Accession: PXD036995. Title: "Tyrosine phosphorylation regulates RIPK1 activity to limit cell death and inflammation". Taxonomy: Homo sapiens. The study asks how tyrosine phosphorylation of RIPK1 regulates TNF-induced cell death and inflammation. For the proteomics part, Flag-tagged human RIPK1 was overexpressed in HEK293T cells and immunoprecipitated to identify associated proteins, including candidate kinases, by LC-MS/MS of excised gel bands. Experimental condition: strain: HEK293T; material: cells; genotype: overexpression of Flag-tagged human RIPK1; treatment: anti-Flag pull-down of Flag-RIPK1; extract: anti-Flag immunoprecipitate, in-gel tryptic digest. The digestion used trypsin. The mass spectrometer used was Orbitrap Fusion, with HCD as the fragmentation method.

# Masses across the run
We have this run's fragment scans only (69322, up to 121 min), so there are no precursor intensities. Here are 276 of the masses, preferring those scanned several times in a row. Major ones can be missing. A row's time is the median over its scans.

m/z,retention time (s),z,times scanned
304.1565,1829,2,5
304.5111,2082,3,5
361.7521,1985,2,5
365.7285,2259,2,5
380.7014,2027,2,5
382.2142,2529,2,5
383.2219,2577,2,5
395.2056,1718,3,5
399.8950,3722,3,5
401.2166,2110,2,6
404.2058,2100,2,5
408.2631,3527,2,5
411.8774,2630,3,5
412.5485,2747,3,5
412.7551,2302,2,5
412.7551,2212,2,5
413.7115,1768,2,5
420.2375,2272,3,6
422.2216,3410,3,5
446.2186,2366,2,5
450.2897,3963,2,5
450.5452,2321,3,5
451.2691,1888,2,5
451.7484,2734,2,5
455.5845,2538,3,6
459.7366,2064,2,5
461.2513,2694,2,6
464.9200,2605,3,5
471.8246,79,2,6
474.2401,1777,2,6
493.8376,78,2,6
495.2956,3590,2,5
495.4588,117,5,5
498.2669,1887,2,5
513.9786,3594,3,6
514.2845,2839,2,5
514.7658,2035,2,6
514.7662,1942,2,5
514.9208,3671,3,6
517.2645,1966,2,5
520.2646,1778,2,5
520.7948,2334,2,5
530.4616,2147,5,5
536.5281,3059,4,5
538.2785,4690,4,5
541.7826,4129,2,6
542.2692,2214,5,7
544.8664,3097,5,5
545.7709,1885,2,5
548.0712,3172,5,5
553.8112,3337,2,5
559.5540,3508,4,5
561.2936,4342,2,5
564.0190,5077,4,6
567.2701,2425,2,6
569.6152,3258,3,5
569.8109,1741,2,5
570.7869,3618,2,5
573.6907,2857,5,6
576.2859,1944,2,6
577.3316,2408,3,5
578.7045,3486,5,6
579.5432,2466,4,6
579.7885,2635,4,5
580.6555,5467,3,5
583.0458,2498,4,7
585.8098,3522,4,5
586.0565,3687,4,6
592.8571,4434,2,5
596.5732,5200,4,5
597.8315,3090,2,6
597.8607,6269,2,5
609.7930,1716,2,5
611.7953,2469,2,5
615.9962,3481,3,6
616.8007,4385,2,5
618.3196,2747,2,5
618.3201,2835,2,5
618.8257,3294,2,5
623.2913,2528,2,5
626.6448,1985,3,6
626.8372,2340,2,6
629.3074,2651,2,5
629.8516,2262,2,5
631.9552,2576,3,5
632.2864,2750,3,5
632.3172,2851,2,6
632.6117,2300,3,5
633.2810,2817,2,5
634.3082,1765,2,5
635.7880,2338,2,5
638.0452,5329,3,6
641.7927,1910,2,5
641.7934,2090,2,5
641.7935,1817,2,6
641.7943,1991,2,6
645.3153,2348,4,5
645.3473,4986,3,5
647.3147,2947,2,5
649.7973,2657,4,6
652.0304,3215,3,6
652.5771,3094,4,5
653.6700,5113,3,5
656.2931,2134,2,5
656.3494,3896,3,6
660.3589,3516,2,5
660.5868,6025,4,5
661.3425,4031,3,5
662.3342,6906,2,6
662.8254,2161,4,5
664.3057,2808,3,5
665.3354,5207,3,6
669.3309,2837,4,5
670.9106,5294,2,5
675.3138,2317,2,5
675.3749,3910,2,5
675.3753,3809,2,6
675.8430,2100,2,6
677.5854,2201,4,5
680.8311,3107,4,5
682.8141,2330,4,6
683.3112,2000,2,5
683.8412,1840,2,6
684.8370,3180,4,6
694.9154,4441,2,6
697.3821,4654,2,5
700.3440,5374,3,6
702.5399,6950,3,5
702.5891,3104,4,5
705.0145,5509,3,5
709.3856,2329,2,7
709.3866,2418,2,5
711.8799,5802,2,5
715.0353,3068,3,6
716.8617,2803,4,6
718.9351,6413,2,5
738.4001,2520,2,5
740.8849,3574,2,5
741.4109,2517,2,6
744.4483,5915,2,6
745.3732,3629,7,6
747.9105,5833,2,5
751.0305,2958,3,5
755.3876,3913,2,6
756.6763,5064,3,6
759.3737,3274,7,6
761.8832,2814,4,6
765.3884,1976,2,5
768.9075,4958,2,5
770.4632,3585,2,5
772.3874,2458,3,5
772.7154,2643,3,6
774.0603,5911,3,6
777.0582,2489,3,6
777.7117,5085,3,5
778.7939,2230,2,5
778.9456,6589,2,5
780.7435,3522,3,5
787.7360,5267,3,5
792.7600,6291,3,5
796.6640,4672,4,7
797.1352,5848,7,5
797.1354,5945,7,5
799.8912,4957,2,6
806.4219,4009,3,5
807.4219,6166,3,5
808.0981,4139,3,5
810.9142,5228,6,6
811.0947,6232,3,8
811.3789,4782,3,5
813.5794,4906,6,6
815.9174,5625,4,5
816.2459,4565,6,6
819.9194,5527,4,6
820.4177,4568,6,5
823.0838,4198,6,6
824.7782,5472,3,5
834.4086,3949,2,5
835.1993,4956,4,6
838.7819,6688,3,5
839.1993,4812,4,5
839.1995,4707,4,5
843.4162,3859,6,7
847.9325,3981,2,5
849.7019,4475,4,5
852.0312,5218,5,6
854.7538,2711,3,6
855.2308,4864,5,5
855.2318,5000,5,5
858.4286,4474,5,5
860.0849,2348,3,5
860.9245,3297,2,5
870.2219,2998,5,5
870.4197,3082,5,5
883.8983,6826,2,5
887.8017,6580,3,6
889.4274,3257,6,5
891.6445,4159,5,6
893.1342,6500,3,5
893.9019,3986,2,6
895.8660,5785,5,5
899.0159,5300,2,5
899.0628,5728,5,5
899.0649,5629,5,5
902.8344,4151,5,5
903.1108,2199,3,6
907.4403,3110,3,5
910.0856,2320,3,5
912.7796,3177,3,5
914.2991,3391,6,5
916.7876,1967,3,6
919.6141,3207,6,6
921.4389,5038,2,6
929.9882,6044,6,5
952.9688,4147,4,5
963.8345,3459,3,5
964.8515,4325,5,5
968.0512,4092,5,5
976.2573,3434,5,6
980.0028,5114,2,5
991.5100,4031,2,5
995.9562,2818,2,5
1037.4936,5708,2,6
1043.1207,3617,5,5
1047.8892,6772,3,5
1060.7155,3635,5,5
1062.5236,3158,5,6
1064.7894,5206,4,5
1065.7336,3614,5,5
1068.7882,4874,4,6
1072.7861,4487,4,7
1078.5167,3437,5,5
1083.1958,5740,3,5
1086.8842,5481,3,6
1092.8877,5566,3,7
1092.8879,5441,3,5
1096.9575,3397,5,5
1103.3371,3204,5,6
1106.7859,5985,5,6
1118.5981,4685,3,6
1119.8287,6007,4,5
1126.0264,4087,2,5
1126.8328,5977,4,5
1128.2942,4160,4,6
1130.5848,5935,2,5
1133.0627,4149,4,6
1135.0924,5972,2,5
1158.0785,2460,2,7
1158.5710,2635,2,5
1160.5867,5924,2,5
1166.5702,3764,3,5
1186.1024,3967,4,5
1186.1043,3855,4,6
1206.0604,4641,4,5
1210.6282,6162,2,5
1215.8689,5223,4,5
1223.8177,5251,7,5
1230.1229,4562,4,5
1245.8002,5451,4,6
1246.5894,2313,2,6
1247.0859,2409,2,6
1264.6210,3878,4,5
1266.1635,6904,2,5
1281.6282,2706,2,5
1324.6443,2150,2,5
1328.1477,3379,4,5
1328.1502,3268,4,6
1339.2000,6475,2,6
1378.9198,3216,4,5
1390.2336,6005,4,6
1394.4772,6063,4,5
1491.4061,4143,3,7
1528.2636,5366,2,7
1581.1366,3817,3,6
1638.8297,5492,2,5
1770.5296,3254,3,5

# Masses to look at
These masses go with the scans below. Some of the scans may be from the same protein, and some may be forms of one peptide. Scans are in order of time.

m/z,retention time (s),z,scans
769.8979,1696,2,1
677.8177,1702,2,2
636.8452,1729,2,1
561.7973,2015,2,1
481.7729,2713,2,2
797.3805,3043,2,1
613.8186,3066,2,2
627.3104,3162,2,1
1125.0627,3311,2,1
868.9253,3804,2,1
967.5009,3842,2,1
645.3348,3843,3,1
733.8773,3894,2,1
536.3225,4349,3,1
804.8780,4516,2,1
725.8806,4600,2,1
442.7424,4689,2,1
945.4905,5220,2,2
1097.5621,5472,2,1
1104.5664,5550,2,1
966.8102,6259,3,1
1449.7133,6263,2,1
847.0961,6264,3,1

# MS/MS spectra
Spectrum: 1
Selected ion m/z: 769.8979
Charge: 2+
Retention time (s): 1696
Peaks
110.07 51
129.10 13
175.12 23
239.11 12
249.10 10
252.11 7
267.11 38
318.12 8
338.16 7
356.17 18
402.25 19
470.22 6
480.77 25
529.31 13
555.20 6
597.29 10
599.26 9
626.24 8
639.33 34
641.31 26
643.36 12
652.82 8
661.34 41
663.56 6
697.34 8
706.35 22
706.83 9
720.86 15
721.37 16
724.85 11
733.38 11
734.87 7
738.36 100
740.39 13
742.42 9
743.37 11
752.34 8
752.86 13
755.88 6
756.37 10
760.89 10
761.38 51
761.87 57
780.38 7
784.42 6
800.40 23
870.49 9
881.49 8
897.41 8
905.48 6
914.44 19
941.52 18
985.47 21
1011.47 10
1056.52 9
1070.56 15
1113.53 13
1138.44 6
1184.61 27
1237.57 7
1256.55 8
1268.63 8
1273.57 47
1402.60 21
Possible peptides:
- RNPHEVQPAYATR (medium)
Peak annotations: 110.07 = imm H | 175.12 = y1 | 661.34 = y6-NH3 | 733.38 = b6 | 760.89 = parent-H2O(2+) | 761.38 = parent-NH3(2+) | 905.48 = y8 | 1268.63 = y11

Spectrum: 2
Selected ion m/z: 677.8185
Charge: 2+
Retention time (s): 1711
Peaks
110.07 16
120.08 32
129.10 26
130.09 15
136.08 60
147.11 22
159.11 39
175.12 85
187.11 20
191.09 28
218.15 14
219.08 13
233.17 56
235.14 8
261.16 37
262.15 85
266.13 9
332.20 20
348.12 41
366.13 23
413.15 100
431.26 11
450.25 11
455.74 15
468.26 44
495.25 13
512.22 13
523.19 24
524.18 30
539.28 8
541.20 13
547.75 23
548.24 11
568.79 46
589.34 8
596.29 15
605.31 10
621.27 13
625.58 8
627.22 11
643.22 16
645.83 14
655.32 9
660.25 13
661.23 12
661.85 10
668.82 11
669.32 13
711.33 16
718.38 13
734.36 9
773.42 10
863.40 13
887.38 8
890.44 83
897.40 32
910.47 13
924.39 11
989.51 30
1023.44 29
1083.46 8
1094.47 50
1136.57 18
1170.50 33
Possible peptides:
- LFAC(cam)EEHPSHK (high)
Peak annotations: 110.07 = imm H | 120.08 = imm F | 129.10 = y1-H2O | 130.09 = y1-NH3 | 147.11 = y1 | 233.17 = a2 | 261.16 = b2 | 332.20 = b3 | 450.25 = y4-H2O | 468.26 = y4 | 512.22 = y8(2+) | 547.75 = y9(2+) | 605.31 = y5 | 621.27 = b5 | 668.82 = parent-H2O(2+) | 669.32 = parent-H2O(2+)+i | 734.36 = y6 | 863.40 = y7 | 887.38 = b7 | 1023.44 = y8 | 1094.47 = y9

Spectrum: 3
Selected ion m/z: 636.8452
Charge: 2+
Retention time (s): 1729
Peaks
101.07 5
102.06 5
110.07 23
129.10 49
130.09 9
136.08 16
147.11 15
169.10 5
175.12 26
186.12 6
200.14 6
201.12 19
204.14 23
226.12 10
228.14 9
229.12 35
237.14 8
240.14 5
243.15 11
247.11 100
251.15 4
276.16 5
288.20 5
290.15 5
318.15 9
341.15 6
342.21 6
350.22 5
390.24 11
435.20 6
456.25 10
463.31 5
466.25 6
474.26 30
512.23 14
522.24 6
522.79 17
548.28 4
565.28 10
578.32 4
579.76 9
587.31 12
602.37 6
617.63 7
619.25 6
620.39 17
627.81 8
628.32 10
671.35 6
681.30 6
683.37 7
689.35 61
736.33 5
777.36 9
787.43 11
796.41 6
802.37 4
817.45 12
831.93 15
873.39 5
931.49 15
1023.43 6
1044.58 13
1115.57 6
Possible peptides:
- VELNKPSDSVGK (high)
Peak annotations: 102.06 = imm E | 129.10 = y1-H2O | 130.09 = y1-NH3 | 147.11 = y1 | 186.12 = y2-H2O | 201.12 = a2 | 204.14 = y2 | 229.12 = b2 | 342.21 = b3 | 390.24 = y4 | 456.25 = b4 | 466.25 = y9(2+) | 522.79 = y10(2+) | 587.31 = y11(2+) | 671.35 = y7-H2O | 689.35 = y7 | 817.45 = y8 | 931.49 = y9 | 1044.58 = y10

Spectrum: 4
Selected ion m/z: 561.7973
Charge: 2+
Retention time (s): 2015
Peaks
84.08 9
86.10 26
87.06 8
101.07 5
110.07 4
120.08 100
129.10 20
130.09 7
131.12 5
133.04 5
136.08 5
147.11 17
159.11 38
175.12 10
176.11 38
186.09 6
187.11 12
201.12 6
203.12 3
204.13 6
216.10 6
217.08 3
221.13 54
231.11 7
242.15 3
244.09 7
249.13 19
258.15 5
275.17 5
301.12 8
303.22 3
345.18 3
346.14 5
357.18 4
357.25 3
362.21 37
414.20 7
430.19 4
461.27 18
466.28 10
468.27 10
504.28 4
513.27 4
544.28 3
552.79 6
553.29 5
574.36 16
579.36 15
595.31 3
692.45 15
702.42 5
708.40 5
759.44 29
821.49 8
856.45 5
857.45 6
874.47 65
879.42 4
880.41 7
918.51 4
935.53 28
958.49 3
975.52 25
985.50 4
Possible peptides:
- FTDGQLVSQK (high)
Peak annotations: 84.08 = imm K-NH3 | 86.10 = imm L/I | 101.07 = imm Q | 120.08 = imm F | 129.10 = y1-H2O | 130.09 = y1-NH3 | 147.11 = y1 | 159.11 = int. VS-CO | 187.11 = int. VS | 216.10 = int. SQ | 217.08 = int. TD | 221.13 = a2 | 231.11 = b2-H2O | 242.15 = int. QL | 249.13 = b2 | 258.15 = y2-NH3 | 275.17 = y2 | 301.12 = int. DGQ | 345.18 = y3-NH3 | 346.14 = b3-H2O | 362.21 = y3 | 414.20 = int. DGQL | 461.27 = y4 | 552.79 = parent-H2O(2+) | 553.29 = parent-NH3(2+) | 574.36 = y5 | 702.42 = y6 | 759.44 = y7 | 856.45 = y8-H2O | 857.45 = y8-NH3 | 874.47 = y8 | 958.49 = y9-NH3 | 975.52 = y9

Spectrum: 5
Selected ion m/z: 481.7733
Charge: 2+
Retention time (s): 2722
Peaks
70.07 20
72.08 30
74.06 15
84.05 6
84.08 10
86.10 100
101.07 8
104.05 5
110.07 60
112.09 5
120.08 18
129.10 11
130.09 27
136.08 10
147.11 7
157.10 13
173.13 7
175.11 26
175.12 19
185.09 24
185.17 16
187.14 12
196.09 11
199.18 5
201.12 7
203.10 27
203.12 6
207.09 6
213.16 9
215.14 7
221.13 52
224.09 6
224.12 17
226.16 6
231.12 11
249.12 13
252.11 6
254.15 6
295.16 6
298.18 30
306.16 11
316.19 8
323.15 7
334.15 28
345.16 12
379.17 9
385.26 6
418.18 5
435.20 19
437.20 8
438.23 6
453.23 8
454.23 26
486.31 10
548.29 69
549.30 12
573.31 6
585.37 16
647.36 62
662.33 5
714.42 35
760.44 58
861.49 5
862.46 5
Possible peptides:
- TTLVIMER (high)
Peak annotations: 72.08 = imm V | 74.06 = a1 | 84.05 = imm E-H2O | 86.10 = imm L/I | 104.05 = imm M | 112.09 = imm R-NH3 | 175.11 = a2 | 175.12 = y1 | 185.09 = b2-H2O | 185.17 = int. LV-CO | 187.14 = int. TL-CO | 203.10 = b2 | 213.16 = int. LV | 215.14 = int. TL | 298.18 = b3-H2O | 316.19 = b3 | 418.18 = y3-NH3 | 435.20 = y3 | 548.29 = y4 | 647.36 = y5 | 760.44 = y6 | 861.49 = y7
Looks chimeric with: TFEVTPIR/2 at m/z 481.77, with 249.12 = b2 | 385.26 = y3 | 486.31 = y4 | 585.37 = y5 | 714.42 = y6

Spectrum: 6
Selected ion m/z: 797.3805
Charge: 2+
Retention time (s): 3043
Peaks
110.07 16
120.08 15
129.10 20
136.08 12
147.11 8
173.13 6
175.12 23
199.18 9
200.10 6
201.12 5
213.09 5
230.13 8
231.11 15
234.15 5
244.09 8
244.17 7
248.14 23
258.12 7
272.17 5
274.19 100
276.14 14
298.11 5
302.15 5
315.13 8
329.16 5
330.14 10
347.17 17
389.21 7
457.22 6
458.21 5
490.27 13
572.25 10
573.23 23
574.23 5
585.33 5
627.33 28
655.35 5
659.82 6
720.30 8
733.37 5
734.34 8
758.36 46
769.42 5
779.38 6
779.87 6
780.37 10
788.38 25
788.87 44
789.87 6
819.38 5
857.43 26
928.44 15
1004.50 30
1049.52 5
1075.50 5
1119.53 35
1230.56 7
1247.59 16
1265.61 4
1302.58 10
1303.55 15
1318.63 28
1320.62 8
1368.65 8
Possible peptides:
- QFAQDFVMHTDVR (high)
Peak annotations: 110.07 = imm H | 120.08 = imm F | 175.12 = y1 | 200.10 = int. AQ | 244.09 = int. QD | 248.14 = a2 | 258.12 = b2-H2O | 274.19 = y2 | 276.14 = b2 | 315.13 = int. AQD | 329.16 = b3-H2O | 330.14 = b3-NH3 | 347.17 = b3 | 389.21 = y3 | 457.22 = b4-H2O | 458.21 = b4-NH3 | 490.27 = y4 | 572.25 = b5-H2O | 573.23 = b5-NH3 | 627.33 = y5 | 659.82 = y11(2+) | 720.30 = b6-NH3 | 758.36 = y6 | 788.38 = parent-H2O(2+) | 788.87 = parent-NH3(2+) | 819.38 = b7-NH3 | 857.43 = y7 | 1004.50 = y8 | 1119.53 = y9 | 1230.56 = y10-NH3 | 1247.59 = y10 | 1302.58 = b11-H2O | 1303.55 = b11-NH3 | 1318.63 = y11

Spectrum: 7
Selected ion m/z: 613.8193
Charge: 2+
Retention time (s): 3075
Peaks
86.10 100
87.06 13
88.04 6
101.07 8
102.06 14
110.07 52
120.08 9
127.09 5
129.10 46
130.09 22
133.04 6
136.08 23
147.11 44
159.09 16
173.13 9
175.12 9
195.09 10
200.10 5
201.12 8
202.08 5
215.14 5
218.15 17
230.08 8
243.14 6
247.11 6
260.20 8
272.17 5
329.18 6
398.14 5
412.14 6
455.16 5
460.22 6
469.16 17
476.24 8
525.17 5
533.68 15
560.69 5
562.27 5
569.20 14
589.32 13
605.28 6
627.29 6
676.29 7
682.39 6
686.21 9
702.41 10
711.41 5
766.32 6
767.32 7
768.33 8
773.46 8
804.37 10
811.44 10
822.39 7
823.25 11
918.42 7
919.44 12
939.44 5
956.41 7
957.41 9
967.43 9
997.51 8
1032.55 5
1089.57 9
Possible peptides:
- HGLEFYGYIK (high)
Peak annotations: 86.10 = imm L/I | 102.06 = imm E | 110.07 = imm H | 120.08 = imm F | 129.10 = y1-H2O | 130.09 = y1-NH3 | 136.08 = imm Y | 147.11 = y1 | 195.09 = b2 | 215.14 = int. LE-CO | 243.14 = int. LE | 260.20 = y2 | 804.37 = b7 | 939.44 = a8 | 967.43 = b8 | 1032.55 = y8 | 1089.57 = y9

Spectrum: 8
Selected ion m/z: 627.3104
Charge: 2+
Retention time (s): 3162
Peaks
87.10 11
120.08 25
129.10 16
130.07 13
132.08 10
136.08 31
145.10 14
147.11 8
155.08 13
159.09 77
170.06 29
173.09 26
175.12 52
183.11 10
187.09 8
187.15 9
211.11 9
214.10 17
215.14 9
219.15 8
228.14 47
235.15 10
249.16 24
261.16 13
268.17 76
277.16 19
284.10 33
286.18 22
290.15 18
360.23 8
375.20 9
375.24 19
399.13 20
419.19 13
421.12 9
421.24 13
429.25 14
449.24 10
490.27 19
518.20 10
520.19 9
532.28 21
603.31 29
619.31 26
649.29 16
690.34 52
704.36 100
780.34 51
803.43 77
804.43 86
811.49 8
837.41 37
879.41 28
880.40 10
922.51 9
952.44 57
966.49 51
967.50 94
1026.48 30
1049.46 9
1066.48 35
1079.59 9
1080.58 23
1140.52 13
Possible peptides:
- INFVMC(cam)EVNK (high)
Peak annotations: 120.08 = imm F | 129.10 = y1-H2O | 147.11 = y1 | 211.11 = b2-NH3 | 228.14 = b2 | 261.16 = y2 | 360.23 = y3 | 375.20 = b3 | 649.29 = y5 | 780.34 = y6 | 879.41 = y7 | 1026.48 = y8 | 1140.52 = y9
Looks chimeric with: ATLYVTAIEDR/2 at m/z 626.34, with 173.09 = b2 | 175.12 = y1 | 286.18 = b3 | 290.15 = y2 | 419.19 = y3 | 449.24 = b4 | 532.28 = y4 | 603.31 = y5 | 704.36 = y6 | 803.43 = y7 | 966.49 = y8

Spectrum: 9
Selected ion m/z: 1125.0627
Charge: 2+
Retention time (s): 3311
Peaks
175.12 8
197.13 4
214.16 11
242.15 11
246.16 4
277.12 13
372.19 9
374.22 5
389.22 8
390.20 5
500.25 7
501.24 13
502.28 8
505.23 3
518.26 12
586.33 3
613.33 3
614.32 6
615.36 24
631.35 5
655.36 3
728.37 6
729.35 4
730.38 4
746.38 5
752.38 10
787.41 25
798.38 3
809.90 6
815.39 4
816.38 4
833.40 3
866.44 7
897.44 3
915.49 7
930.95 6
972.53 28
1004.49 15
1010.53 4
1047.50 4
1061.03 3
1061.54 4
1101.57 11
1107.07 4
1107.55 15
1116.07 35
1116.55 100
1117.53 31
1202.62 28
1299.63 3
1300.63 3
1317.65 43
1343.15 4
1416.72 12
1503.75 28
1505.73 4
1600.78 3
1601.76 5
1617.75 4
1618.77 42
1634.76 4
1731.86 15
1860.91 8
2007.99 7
Possible peptides:
- QLFEIDSVDTEGKGDIQQAR (high)
Peak annotations: 175.12 = y1 | 214.16 = a2 | 242.15 = b2 | 246.16 = y2 | 277.12 = int. FE | 372.19 = b3-NH3 | 374.22 = y3 | 389.22 = b3 | 390.20 = int. LFE | 500.25 = b4-H2O | 501.24 = b4-NH3 | 502.28 = y4 | 505.23 = int. FEID | 518.26 = b4 | 613.33 = b5-H2O | 614.32 = b5-NH3 | 615.36 = y5 | 631.35 = b5 | 728.37 = b6-H2O | 729.35 = b6-NH3 | 730.38 = y6 | 746.38 = b6 | 752.38 = y14(2+) | 787.41 = y7 | 809.90 = y15(2+) | 815.39 = b7-H2O | 816.38 = b7-NH3 | 833.40 = b7 | 866.44 = y16(2+) | 930.95 = y17(2+) | 972.53 = y9 | 1004.49 = y18(2+) | 1047.50 = b9 | 1061.03 = y19(2+) | 1061.54 = y19(2+)+i | 1101.57 = y10 | 1116.07 = parent-H2O(2+) | 1116.55 = parent-NH3(2+) | 1202.62 = y11 | 1299.63 = y12-H2O | 1300.63 = y12-NH3 | 1317.65 = y12 | 1416.72 = y13 | 1503.75 = y14 | 1600.78 = y15-H2O | 1601.76 = y15-NH3 | 1617.75 = b15-NH3 | 1618.77 = y15 | 1634.76 = b15 | 1731.86 = y16 | 1860.91 = y17 | 2007.99 = y18

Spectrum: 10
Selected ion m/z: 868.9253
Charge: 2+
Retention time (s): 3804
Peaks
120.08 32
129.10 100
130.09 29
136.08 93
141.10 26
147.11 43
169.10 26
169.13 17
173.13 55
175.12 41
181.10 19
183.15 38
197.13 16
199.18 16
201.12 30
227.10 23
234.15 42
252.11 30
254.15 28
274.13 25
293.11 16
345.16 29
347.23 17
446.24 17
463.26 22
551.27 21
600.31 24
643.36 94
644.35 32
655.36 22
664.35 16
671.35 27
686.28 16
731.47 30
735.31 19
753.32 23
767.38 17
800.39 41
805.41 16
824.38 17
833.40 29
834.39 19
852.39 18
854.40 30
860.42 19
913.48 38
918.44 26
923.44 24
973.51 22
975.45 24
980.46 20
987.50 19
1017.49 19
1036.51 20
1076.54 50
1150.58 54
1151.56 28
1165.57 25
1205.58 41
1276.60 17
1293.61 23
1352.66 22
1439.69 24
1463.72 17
Possible peptides:
- IC(cam)AVQEIIEDC(cam)MKK (fairly high)
Peak annotations: 129.10 = y1-H2O | 130.09 = y1-NH3 | 147.11 = y1 | 274.13 = b2 | 345.16 = b3 | 860.42 = parent-NH3(2+) | 923.44 = y7 | 1036.51 = y8 | 1165.57 = y9 | 1276.60 = y10-NH3 | 1293.61 = y10 | 1463.72 = y12

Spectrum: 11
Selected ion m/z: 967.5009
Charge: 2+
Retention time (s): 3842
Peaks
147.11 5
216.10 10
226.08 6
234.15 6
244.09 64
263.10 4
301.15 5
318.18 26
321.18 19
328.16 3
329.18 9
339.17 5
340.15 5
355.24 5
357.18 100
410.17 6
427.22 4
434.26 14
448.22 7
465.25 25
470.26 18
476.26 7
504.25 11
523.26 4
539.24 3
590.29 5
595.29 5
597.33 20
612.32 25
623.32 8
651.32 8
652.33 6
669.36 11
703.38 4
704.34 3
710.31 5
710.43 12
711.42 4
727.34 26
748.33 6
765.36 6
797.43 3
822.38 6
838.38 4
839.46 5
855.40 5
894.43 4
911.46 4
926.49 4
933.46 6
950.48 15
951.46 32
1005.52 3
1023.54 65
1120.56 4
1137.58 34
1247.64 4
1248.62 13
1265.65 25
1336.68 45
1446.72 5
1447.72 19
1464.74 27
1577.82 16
Possible peptides:
- NELLQAQNPSELYLSSK (high)
Peak annotations: 147.11 = y1 | 216.10 = a2 | 226.08 = b2-H2O | 234.15 = y2 | 244.09 = b2 | 321.18 = y3 | 328.16 = int. QAQ | 329.18 = a3 | 339.17 = b3-H2O | 340.15 = b3-NH3 | 355.24 = int. LLQ | 357.18 = b3 | 427.22 = int. PSEL | 434.26 = y4 | 470.26 = b4 | 590.29 = int. PSELY | 597.33 = y5 | 652.33 = b6-NH3 | 669.36 = b6 | 797.43 = b7 | 839.46 = y7 | 894.43 = b8-NH3 | 911.46 = b8 | 926.49 = y8 | 1005.52 = y9-H2O | 1023.54 = y9 | 1120.56 = y10-NH3 | 1137.58 = y10 | 1247.64 = y11-H2O | 1248.62 = y11-NH3 | 1265.65 = y11 | 1336.68 = y12 | 1446.72 = y13-H2O | 1447.72 = y13-NH3 | 1464.74 = y13 | 1577.82 = y14

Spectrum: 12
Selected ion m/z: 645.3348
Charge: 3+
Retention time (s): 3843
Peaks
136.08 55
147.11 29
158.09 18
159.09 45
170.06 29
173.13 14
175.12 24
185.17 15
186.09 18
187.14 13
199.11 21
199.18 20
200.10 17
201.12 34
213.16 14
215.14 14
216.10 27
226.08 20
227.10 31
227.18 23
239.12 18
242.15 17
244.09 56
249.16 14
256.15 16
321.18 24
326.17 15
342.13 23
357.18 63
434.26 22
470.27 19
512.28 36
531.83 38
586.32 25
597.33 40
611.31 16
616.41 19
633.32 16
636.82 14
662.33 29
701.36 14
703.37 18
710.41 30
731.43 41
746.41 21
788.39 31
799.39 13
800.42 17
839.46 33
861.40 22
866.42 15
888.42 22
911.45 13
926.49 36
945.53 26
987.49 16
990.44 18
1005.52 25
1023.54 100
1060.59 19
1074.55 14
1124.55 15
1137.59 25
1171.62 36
The same neutral mass as scan 11, at another charge and at about the same time. Shared peaks include scan 11's y1, y3, y4, y5, y7, y8, y9 and y10.
Possible peptides:
- NELLQAQNPSELYLSSK (high)
Peak annotations: 136.08 = imm Y | 147.11 = y1 | 173.13 = int. LS-CO | 199.18 = int. LL-CO | 200.10 = int. QA | 201.12 = int. LS | 216.10 = a2 | 226.08 = b2-H2O | 227.18 = int. LL | 242.15 = int. LQ | 244.09 = b2 | 321.18 = y3 | 357.18 = b3 | 434.26 = y4 | 470.27 = b4 | 512.28 = y9(2+) | 597.33 = y5 | 633.32 = y11(2+) | 703.37 = int. PSELYL | 710.41 = y6 | 839.46 = y7 | 926.49 = y8 | 1005.52 = y9-H2O | 1023.54 = y9 | 1137.59 = y10

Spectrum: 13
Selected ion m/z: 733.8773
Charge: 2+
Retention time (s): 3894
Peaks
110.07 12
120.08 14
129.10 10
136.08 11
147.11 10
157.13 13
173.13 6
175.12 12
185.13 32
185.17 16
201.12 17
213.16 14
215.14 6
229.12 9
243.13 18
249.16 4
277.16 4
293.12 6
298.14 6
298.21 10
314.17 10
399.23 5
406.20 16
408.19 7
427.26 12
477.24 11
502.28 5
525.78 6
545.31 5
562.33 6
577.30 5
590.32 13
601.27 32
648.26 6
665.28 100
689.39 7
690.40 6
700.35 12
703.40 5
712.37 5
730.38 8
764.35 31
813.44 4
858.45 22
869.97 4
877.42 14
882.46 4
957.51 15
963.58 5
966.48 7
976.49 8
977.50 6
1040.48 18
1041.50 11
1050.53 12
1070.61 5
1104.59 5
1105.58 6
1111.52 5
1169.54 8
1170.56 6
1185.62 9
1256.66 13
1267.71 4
Possible peptides:
- LALEYIVPC(cam)M(ox)NK (high)
Peak annotations: 129.10 = y1-H2O | 136.08 = imm Y | 147.11 = y1 | 157.13 = a2 | 185.13 = b2 | 298.21 = b3 | 314.17 = int. ALE | 406.20 = int. LEY | 408.19 = y3 | 427.26 = b4 | 477.24 = int. ALEY | 590.32 = b5 | 665.28 = y5 | 700.35 = y6-CH4SO | 703.40 = b6 | 764.35 = y6 | 813.44 = y7-CH4SO | 877.42 = y7 | 1169.54 = y9

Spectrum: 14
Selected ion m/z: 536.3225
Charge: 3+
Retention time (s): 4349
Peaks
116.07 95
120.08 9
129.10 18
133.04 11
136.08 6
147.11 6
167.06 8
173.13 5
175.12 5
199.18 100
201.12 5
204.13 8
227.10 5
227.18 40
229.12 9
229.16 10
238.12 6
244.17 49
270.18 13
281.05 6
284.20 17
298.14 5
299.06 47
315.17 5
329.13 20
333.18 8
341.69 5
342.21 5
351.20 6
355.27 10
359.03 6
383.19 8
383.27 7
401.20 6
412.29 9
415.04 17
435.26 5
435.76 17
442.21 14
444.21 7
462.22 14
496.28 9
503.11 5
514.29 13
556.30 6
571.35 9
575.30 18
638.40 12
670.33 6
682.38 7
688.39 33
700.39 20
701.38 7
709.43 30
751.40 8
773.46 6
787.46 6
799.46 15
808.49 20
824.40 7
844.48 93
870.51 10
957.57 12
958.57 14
Possible peptides:
- KAVIPEAVVEVLDPK (high)
Peak annotations: 129.10 = y1-H2O | 147.11 = y1 | 244.17 = y2 | 341.69 = y6-H2O(2+) | 412.29 = b4 | 571.35 = y5 | 638.40 = b6 | 682.38 = y6-H2O | 700.39 = y6 | 709.43 = b7 | 799.46 = y7 | 808.49 = b8
Looks chimeric with: LLGVIIEEGK/2 at m/z 535.83, with 204.13 = y2 | 227.18 = b2 | 284.20 = b3 | 333.18 = y3 | 383.27 = b4 | 462.22 = y4 | 575.30 = y5 | 688.39 = y6 | 787.46 = y7 | 844.48 = y8 | 957.57 = y9

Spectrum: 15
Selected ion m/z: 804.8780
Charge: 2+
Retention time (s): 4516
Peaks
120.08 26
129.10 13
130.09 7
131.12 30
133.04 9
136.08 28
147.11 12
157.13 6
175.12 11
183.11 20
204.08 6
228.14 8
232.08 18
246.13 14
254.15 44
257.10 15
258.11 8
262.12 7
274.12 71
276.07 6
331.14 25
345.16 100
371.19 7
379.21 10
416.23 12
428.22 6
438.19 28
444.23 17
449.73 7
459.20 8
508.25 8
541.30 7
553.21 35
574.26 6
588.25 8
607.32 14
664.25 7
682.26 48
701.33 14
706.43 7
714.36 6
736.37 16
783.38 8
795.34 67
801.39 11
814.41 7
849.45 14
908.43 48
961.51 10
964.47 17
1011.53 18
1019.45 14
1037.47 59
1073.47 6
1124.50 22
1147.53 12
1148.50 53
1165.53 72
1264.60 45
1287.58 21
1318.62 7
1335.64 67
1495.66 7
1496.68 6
Relative to scan 10, the neutral mass is about 128.09 Da lighter. Shared peaks include that scan's b2, b3 and y1. Shifted by that mass: that scan's y7 to 795.34 (y6 here), y8 to 908.43 (y7 here), y9 to 1037.47 (y8 here), y10 to 1165.53 (y9 here), y12 to 1335.64 (y11 here).
Possible peptides:
- IC(cam)AVQEIIEDC(cam)MK (high)
Peak annotations: 129.10 = y1-H2O | 130.09 = y1-NH3 | 133.04 = imm C(cam) | 147.11 = y1 | 204.08 = int. C(cam)A-CO | 228.14 = int. VQ | 232.08 = int. C(cam)A | 246.13 = a2 | 258.11 = int. QE | 274.12 = b2 | 276.07 = int. DC(cam) | 331.14 = int. C(cam)AV | 345.16 = b3 | 371.19 = int. QEI | 416.23 = a4 | 428.22 = int. AVQE | 438.19 = y3 | 444.23 = b4 | 459.20 = int. C(cam)AVQ | 553.21 = y4 | 574.26 = y9-H2O(2+) | 664.25 = y5-H2O | 682.26 = y5 | 701.33 = b6 | 795.34 = y6 | 814.41 = b7 | 908.43 = y7 | 1019.45 = y8-H2O | 1037.47 = y8 | 1147.53 = y9-H2O | 1148.50 = y9-NH3 | 1165.53 = y9 | 1264.60 = y10 | 1318.62 = y11-NH3 | 1335.64 = y11 | 1495.66 = y12

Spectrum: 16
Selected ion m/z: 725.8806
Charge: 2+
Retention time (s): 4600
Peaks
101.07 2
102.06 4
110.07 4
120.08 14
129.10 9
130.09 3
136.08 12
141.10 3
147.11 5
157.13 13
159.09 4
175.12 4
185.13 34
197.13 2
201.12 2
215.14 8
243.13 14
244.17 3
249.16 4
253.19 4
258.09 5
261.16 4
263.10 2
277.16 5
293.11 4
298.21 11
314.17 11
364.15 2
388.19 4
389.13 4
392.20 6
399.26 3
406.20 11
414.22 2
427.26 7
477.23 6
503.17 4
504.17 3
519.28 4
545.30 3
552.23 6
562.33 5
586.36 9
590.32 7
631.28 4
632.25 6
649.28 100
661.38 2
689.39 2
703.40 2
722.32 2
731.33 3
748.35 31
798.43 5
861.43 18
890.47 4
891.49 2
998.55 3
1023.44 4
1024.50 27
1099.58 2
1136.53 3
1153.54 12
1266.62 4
Relative to scan 13, this peptide measures about 15.99 Da lighter. Recurring here: scan 13's b2, b3, b4, b5, b6 and y1. Shifted by that mass: scan 13's y3 to 392.20, y5 to 649.28, y6 to 748.35, y7 to 861.43, y9 to 1153.54.
Possible peptides:
- LALEYIVPC(cam)MNK (high)
Peak annotations: 102.06 = imm E | 129.10 = y1-H2O | 130.09 = y1-NH3 | 136.08 = imm Y | 147.11 = y1 | 157.13 = a2 | 185.13 = b2 | 197.13 = int. VP | 215.14 = int. LE-CO | 243.13 = int. LE | 249.16 = int. YI-CO | 258.09 = int. PC(cam) | 261.16 = y2 | 277.16 = int. YI | 293.11 = int. EY | 298.21 = b3 | 314.17 = int. ALE | 388.19 = int. LEY-H2O | 389.13 = int. PC(cam)M | 392.20 = y3 | 399.26 = a4 | 406.20 = int. LEY | 427.26 = b4 | 477.23 = int. ALEY | 503.17 = int. PC(cam)MN | 519.28 = int. LEYI | 552.23 = y4 | 562.33 = a5 | 590.32 = b5 | 632.25 = y5-NH3 | 649.28 = y5 | 703.40 = b6 | 731.33 = y6-NH3 | 748.35 = y6 | 861.43 = y7 | 1024.50 = y8 | 1153.54 = y9 | 1266.62 = y10
Looks chimeric with: FDTFSQYWTTVSSLHQAR/3 at m/z 725.35, with 175.12 = y1 | 263.10 = b2 | 364.15 = b3 | 798.43 = y7 | 998.55 = y9 | 1099.58 = y10

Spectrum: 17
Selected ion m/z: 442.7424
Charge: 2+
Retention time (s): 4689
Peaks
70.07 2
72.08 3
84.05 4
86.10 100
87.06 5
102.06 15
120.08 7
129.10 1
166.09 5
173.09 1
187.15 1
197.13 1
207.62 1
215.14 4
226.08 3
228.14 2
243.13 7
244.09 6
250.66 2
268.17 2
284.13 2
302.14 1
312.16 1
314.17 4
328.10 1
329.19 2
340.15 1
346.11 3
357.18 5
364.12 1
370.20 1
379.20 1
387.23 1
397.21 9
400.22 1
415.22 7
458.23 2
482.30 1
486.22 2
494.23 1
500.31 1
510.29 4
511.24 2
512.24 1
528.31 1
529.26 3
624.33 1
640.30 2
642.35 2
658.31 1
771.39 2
Possible peptides:
- LELEAAQ(-nh3)K (medium)
Peak annotations: 84.05 = imm E-H2O | 86.10 = imm L/I | 102.06 = imm E | 129.10 = y1-H2O | 215.14 = a2 | 243.13 = b2 | 312.16 = y3-NH3 | 314.17 = int. LEA | 329.19 = y3 | 400.22 = y4 | 512.24 = y5-NH3 | 529.26 = y5 | 624.33 = y6-H2O | 642.35 = y6 | 771.39 = y7

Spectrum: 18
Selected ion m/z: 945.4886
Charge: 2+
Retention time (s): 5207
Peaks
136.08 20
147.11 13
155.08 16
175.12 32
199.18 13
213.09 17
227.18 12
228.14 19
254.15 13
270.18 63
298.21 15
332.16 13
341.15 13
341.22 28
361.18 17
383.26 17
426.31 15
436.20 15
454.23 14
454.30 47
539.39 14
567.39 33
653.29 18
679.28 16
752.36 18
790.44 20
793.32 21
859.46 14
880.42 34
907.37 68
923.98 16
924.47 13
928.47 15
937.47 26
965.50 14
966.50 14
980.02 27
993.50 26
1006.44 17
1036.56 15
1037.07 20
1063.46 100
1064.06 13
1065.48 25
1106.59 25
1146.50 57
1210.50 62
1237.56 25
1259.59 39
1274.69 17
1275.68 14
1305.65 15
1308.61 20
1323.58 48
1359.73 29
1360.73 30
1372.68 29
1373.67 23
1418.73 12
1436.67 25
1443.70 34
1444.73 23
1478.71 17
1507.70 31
Possible peptides:
- GVLIALLM(ox)GVNNNETC(cam)R (high)
Peak annotations: 175.12 = y1 | 270.18 = b3 | 298.21 = int. LIA | 383.26 = b4 | 426.31 = a5 | 436.20 = y3 | 454.30 = b5 | 539.39 = a6 | 567.39 = b6 | 653.29 = y11-H2O(2+) | 679.28 = y5 | 793.32 = y6 | 907.37 = y7 | 1006.44 = y8 | 1063.46 = y9 | 1146.50 = y10-CH4SO | 1210.50 = y10 | 1259.59 = y11-CH4SO | 1323.58 = y11 | 1436.67 = y12 | 1443.70 = y13-CH4SO | 1507.70 = y13

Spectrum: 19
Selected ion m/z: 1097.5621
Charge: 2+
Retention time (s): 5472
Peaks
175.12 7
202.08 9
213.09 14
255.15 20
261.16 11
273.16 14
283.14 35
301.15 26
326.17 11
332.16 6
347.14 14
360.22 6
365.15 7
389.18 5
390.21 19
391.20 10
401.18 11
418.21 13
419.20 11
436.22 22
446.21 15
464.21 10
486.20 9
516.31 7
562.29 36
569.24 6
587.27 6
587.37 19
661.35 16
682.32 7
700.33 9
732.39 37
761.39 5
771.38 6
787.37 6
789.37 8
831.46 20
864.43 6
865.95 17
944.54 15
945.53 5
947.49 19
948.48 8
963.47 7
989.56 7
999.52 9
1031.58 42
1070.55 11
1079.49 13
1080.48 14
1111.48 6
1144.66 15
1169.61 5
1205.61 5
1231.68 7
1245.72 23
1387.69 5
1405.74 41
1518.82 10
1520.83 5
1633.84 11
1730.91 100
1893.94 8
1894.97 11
Possible peptides:
- GGSVYPDIC(cam)TISLVAVSDVNK (high)
Peak annotations: 202.08 = b3 | 213.09 = int. PD | 261.16 = y2 | 273.16 = a4 | 283.14 = b4-H2O | 301.15 = b4 | 326.17 = int. PDI | 360.22 = y3 | 436.22 = a5 | 446.21 = b5-H2O | 464.21 = b5 | 486.20 = int. PDIC(cam) | 562.29 = y5 | 661.35 = y6 | 700.33 = int. PDIC(cam)TI | 732.39 = y7 | 761.39 = a8 | 771.38 = b8-H2O | 789.37 = b8 | 831.46 = y8 | 865.95 = y16(2+) | 944.54 = y9 | 947.49 = y17(2+) | 1031.58 = y10 | 1144.66 = y11 | 1245.72 = y12 | 1405.74 = y13 | 1518.82 = y14 | 1633.84 = y15 | 1730.91 = y16 | 1893.94 = y17

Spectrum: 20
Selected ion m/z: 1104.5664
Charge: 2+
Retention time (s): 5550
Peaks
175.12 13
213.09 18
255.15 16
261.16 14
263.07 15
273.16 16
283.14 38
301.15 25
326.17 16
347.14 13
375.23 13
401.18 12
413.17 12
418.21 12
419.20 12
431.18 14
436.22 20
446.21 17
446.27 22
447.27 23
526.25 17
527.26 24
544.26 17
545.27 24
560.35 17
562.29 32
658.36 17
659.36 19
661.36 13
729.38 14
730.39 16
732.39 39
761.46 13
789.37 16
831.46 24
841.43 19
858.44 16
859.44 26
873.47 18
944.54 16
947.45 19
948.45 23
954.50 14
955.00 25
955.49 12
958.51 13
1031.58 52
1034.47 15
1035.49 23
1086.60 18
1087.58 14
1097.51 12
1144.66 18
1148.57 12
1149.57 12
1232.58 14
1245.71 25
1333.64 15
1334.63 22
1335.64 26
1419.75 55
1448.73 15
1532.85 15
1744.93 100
Compared with scan 19, this peptide measures about 14.01 Da heavier. Recurring here: scan 19's y5, y6, y7, y8, y9, y10, y11 and y12. Shifted by that mass, divided by the ion's charge: scan 19's y13 to 1419.75, y14 to 1532.85, y16 to 1744.93, y17(2+) to 954.50.
Possible peptides:
- GGSVYPDIC(pam)TISLVAVSDVNK (fairly high)
Peak annotations: 213.09 = int. PD | 261.16 = y2 | 273.16 = a4 | 283.14 = b4-H2O | 301.15 = b4 | 326.17 = int. PDI | 446.21 = b5-H2O | 545.27 = y5-NH3 | 562.29 = y5 | 661.36 = y6 | 732.39 = y7 | 789.37 = b8 | 831.46 = y8 | 944.54 = y9 | 954.50 = y17(2+) | 955.00 = y17(2+)+i | 1031.58 = y10 | 1144.66 = y11 | 1245.71 = y12 | 1419.75 = y13 | 1532.85 = y14 | 1744.93 = y16

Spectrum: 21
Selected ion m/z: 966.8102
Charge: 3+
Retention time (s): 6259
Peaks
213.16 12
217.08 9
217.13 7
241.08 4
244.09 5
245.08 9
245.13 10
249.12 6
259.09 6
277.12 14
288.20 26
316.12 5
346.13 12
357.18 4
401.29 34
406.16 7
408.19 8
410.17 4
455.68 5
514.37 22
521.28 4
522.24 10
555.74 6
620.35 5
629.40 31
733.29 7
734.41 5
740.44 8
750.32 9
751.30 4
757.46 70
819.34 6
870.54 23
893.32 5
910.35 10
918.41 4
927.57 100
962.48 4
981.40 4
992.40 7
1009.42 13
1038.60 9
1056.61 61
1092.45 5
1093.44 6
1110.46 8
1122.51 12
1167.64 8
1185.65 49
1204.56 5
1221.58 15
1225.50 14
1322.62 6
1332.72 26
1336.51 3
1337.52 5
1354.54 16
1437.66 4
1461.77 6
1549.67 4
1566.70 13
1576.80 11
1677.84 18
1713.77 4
Possible peptides:
- IVPFYNGGNC(cam)VTDEFEEGIQDIILR (high)
Peak annotations: 213.16 = b2 | 217.08 = int. TD | 217.13 = int. PF-CO | 244.09 = int. QD | 245.08 = int. DE | 245.13 = int. PF | 249.12 = int. EF-CO | 277.12 = int. EF | 288.20 = y2 | 316.12 = int. EEG | 346.13 = int. TDE | 357.18 = int. IQD | 401.29 = y3 | 406.16 = int. EFE | 408.19 = int. PFY | 514.37 = y4 | 522.24 = int. PFYN | 620.35 = b5 | 629.40 = y5 | 740.44 = y6-NH3 | 757.46 = y6 | 870.54 = y7 | 927.57 = y8 | 962.48 = b9 | 1038.60 = y9-H2O | 1056.61 = y9 | 1122.51 = b10 | 1167.64 = y10-H2O | 1185.65 = y10 | 1204.56 = b11-NH3 | 1221.58 = b11 | 1322.62 = b12 | 1332.72 = y11 | 1437.66 = b13 | 1461.77 = y12 | 1549.67 = b14-NH3 | 1566.70 = b14 | 1576.80 = y13 | 1677.84 = y14 | 1713.77 = b15

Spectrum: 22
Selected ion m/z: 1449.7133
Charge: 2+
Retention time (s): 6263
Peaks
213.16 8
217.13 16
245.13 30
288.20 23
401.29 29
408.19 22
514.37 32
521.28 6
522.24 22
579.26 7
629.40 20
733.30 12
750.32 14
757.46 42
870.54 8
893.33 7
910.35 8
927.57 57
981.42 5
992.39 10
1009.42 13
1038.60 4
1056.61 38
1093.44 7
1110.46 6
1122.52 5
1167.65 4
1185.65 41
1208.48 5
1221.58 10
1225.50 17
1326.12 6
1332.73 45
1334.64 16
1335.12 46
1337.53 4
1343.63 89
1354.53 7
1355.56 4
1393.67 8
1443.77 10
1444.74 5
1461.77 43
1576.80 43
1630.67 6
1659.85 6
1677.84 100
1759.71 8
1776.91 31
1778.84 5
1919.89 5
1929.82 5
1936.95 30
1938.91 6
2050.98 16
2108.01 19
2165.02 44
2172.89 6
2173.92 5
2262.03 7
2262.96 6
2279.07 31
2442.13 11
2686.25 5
The same neutral mass as scan 21, at another charge and at about the same time. Recurring here: scan 21's y7, y8, y9, y10, y11, y12, y13 and y14.
Possible peptides:
- IVPFYNGGNC(cam)VTDEFEEGIQDIILR (high)
Peak annotations: 213.16 = b2 | 217.13 = int. PF-CO | 245.13 = int. PF | 288.20 = y2 | 401.29 = y3 | 408.19 = int. PFY | 514.37 = y4 | 522.24 = int. PFYN | 579.26 = int. PFYNG | 629.40 = y5 | 757.46 = y6 | 870.54 = y7 | 927.57 = y8 | 1038.60 = y9-H2O | 1056.61 = y9 | 1122.52 = b10 | 1167.65 = y10-H2O | 1185.65 = y10 | 1221.58 = b11 | 1332.73 = y11 | 1335.12 = y23-NH3(2+) | 1343.63 = y23(2+) | 1443.77 = y12-H2O | 1444.74 = y12-NH3 | 1461.77 = y12 | 1576.80 = y13 | 1677.84 = y14 | 1776.91 = y15 | 1936.95 = y16 | 2050.98 = y17 | 2108.01 = y18 | 2165.02 = y19 | 2262.03 = y20-NH3 | 2279.07 = y20 | 2442.13 = y21 | 2686.25 = y23

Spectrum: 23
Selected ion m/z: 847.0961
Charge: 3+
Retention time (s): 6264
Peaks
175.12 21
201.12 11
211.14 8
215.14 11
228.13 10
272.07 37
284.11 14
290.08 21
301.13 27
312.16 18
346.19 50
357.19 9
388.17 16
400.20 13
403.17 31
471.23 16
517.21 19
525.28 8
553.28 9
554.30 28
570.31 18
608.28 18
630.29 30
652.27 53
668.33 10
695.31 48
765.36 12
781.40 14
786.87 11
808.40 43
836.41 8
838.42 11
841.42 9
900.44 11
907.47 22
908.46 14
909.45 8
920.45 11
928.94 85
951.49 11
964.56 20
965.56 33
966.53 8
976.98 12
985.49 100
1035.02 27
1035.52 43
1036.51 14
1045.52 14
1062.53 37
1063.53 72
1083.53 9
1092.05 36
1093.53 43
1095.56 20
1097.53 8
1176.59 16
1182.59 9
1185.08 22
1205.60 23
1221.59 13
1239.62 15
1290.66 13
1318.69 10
Possible peptides:
- AVWNVLGNLSEIQGEVLSFDGNR, carrying a sodium ion in place of a proton (+21.982 Da) at an undetermined site (fairly high)
Peak annotations: 175.12 = y1 | 201.12 = int. LS | 228.13 = int. NL | 301.13 = int. WN | 346.19 = y3 | 357.19 = b3 | 400.20 = int. VWN | 471.23 = b4 | 553.28 = b5-NH3 | 570.31 = b5 | 608.28 = y5 | 695.31 = y6 | 786.87 = y14(2+) | 808.40 = y7 | 841.42 = parent-NH3(3+) | 900.44 = y16(2+) | 907.47 = y8 | 928.94 = y17(2+) | 976.98 = y18-NH3(2+) | 985.49 = y18(2+) | 1035.02 = y19(2+) | 1035.52 = y19(2+)+i | 1036.51 = y9 | 1083.53 = y20-NH3(2+) | 1092.05 = y20(2+) | 1093.53 = y10 | 1185.08 = y21(2+) | 1205.60 = b11 | 1221.59 = y11 | 1318.69 = b12

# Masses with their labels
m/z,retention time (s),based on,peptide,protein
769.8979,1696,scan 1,RNPHEVQPAYATR (uncertain),"EGLN1, if the peptide is right"
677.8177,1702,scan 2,LFAC(cam)EEHPSHK,BAG5
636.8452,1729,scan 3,VELNKPSDSVGK,EGLN1
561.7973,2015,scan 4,FTDGQLVSQK,EGLN1
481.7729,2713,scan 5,TTLVIMER,KPNB1
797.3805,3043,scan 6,QFAQDFVMHTDVR,PRMT3
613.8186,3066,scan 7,HGLEFYGYIK,PRMT3
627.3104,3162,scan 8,INFVMC(cam)EVNK,BAG5
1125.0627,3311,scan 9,QLFEIDSVDTEGKGDIQQAR,BAG5
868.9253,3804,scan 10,IC(cam)AVQEIIEDC(cam)MKK,BAG5
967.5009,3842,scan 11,NELLQAQNPSELYLSSK,BAG5
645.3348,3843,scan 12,NELLQAQNPSELYLSSK,BAG5
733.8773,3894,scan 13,LALEYIVPC(cam)M(ox)NK,EGLN1
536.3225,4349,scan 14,KAVIPEAVVEVLDPK,PRMT3
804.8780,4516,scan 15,IC(cam)AVQEIIEDC(cam)MK,BAG5
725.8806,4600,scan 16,LALEYIVPC(cam)MNK,EGLN1
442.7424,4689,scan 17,LELEAAQ(-nh3)K (uncertain),"KPNB1, if the peptide is right"
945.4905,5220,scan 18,GVLIALLM(ox)GVNNNETC(cam)R,BAG5
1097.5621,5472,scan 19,GGSVYPDIC(cam)TISLVAVSDVNK,PRMT3
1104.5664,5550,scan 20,GGSVYPDIC(pam)TISLVAVSDVNK,PRMT3
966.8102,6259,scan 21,IVPFYNGGNC(cam)VTDEFEEGIQDIILR,BAG5
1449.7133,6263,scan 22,IVPFYNGGNC(cam)VTDEFEEGIQDIILR,BAG5
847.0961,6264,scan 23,AVWNVLGNLSEIQGEVLSFDGNR with a sodium ion in place of a proton (+21.982 Da); the site is not settled,BAG5

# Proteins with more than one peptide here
- Scans 2, 8, 9, 10, 11, 12, 15, 18, 21, 22 and 23: 9 peptides of BAG family molecular chaperone regulator 5 (BAG5, Q9UL15). These scans cover residues 49-68, 109-133, 156-169, 186-195, 198-214, 291-307 and 357-390 of its 447 residues.
- Scans 3, 4, 13 and 16: 3 peptides of Egl nine homolog 1 (EGLN1, Q9GZT9). These scans cover residues 193-204, 235-244 and 412-423 of its 426 residues. Scan 1 may belong here too.
- Scans 6, 7, 14, 19 and 20: 4 peptides of Protein arginine N-methyltransferase 3 (PRMT3, O60678). These scans cover residues 82-91, 188-200, 355-375 and 396-410 of its 531 residues.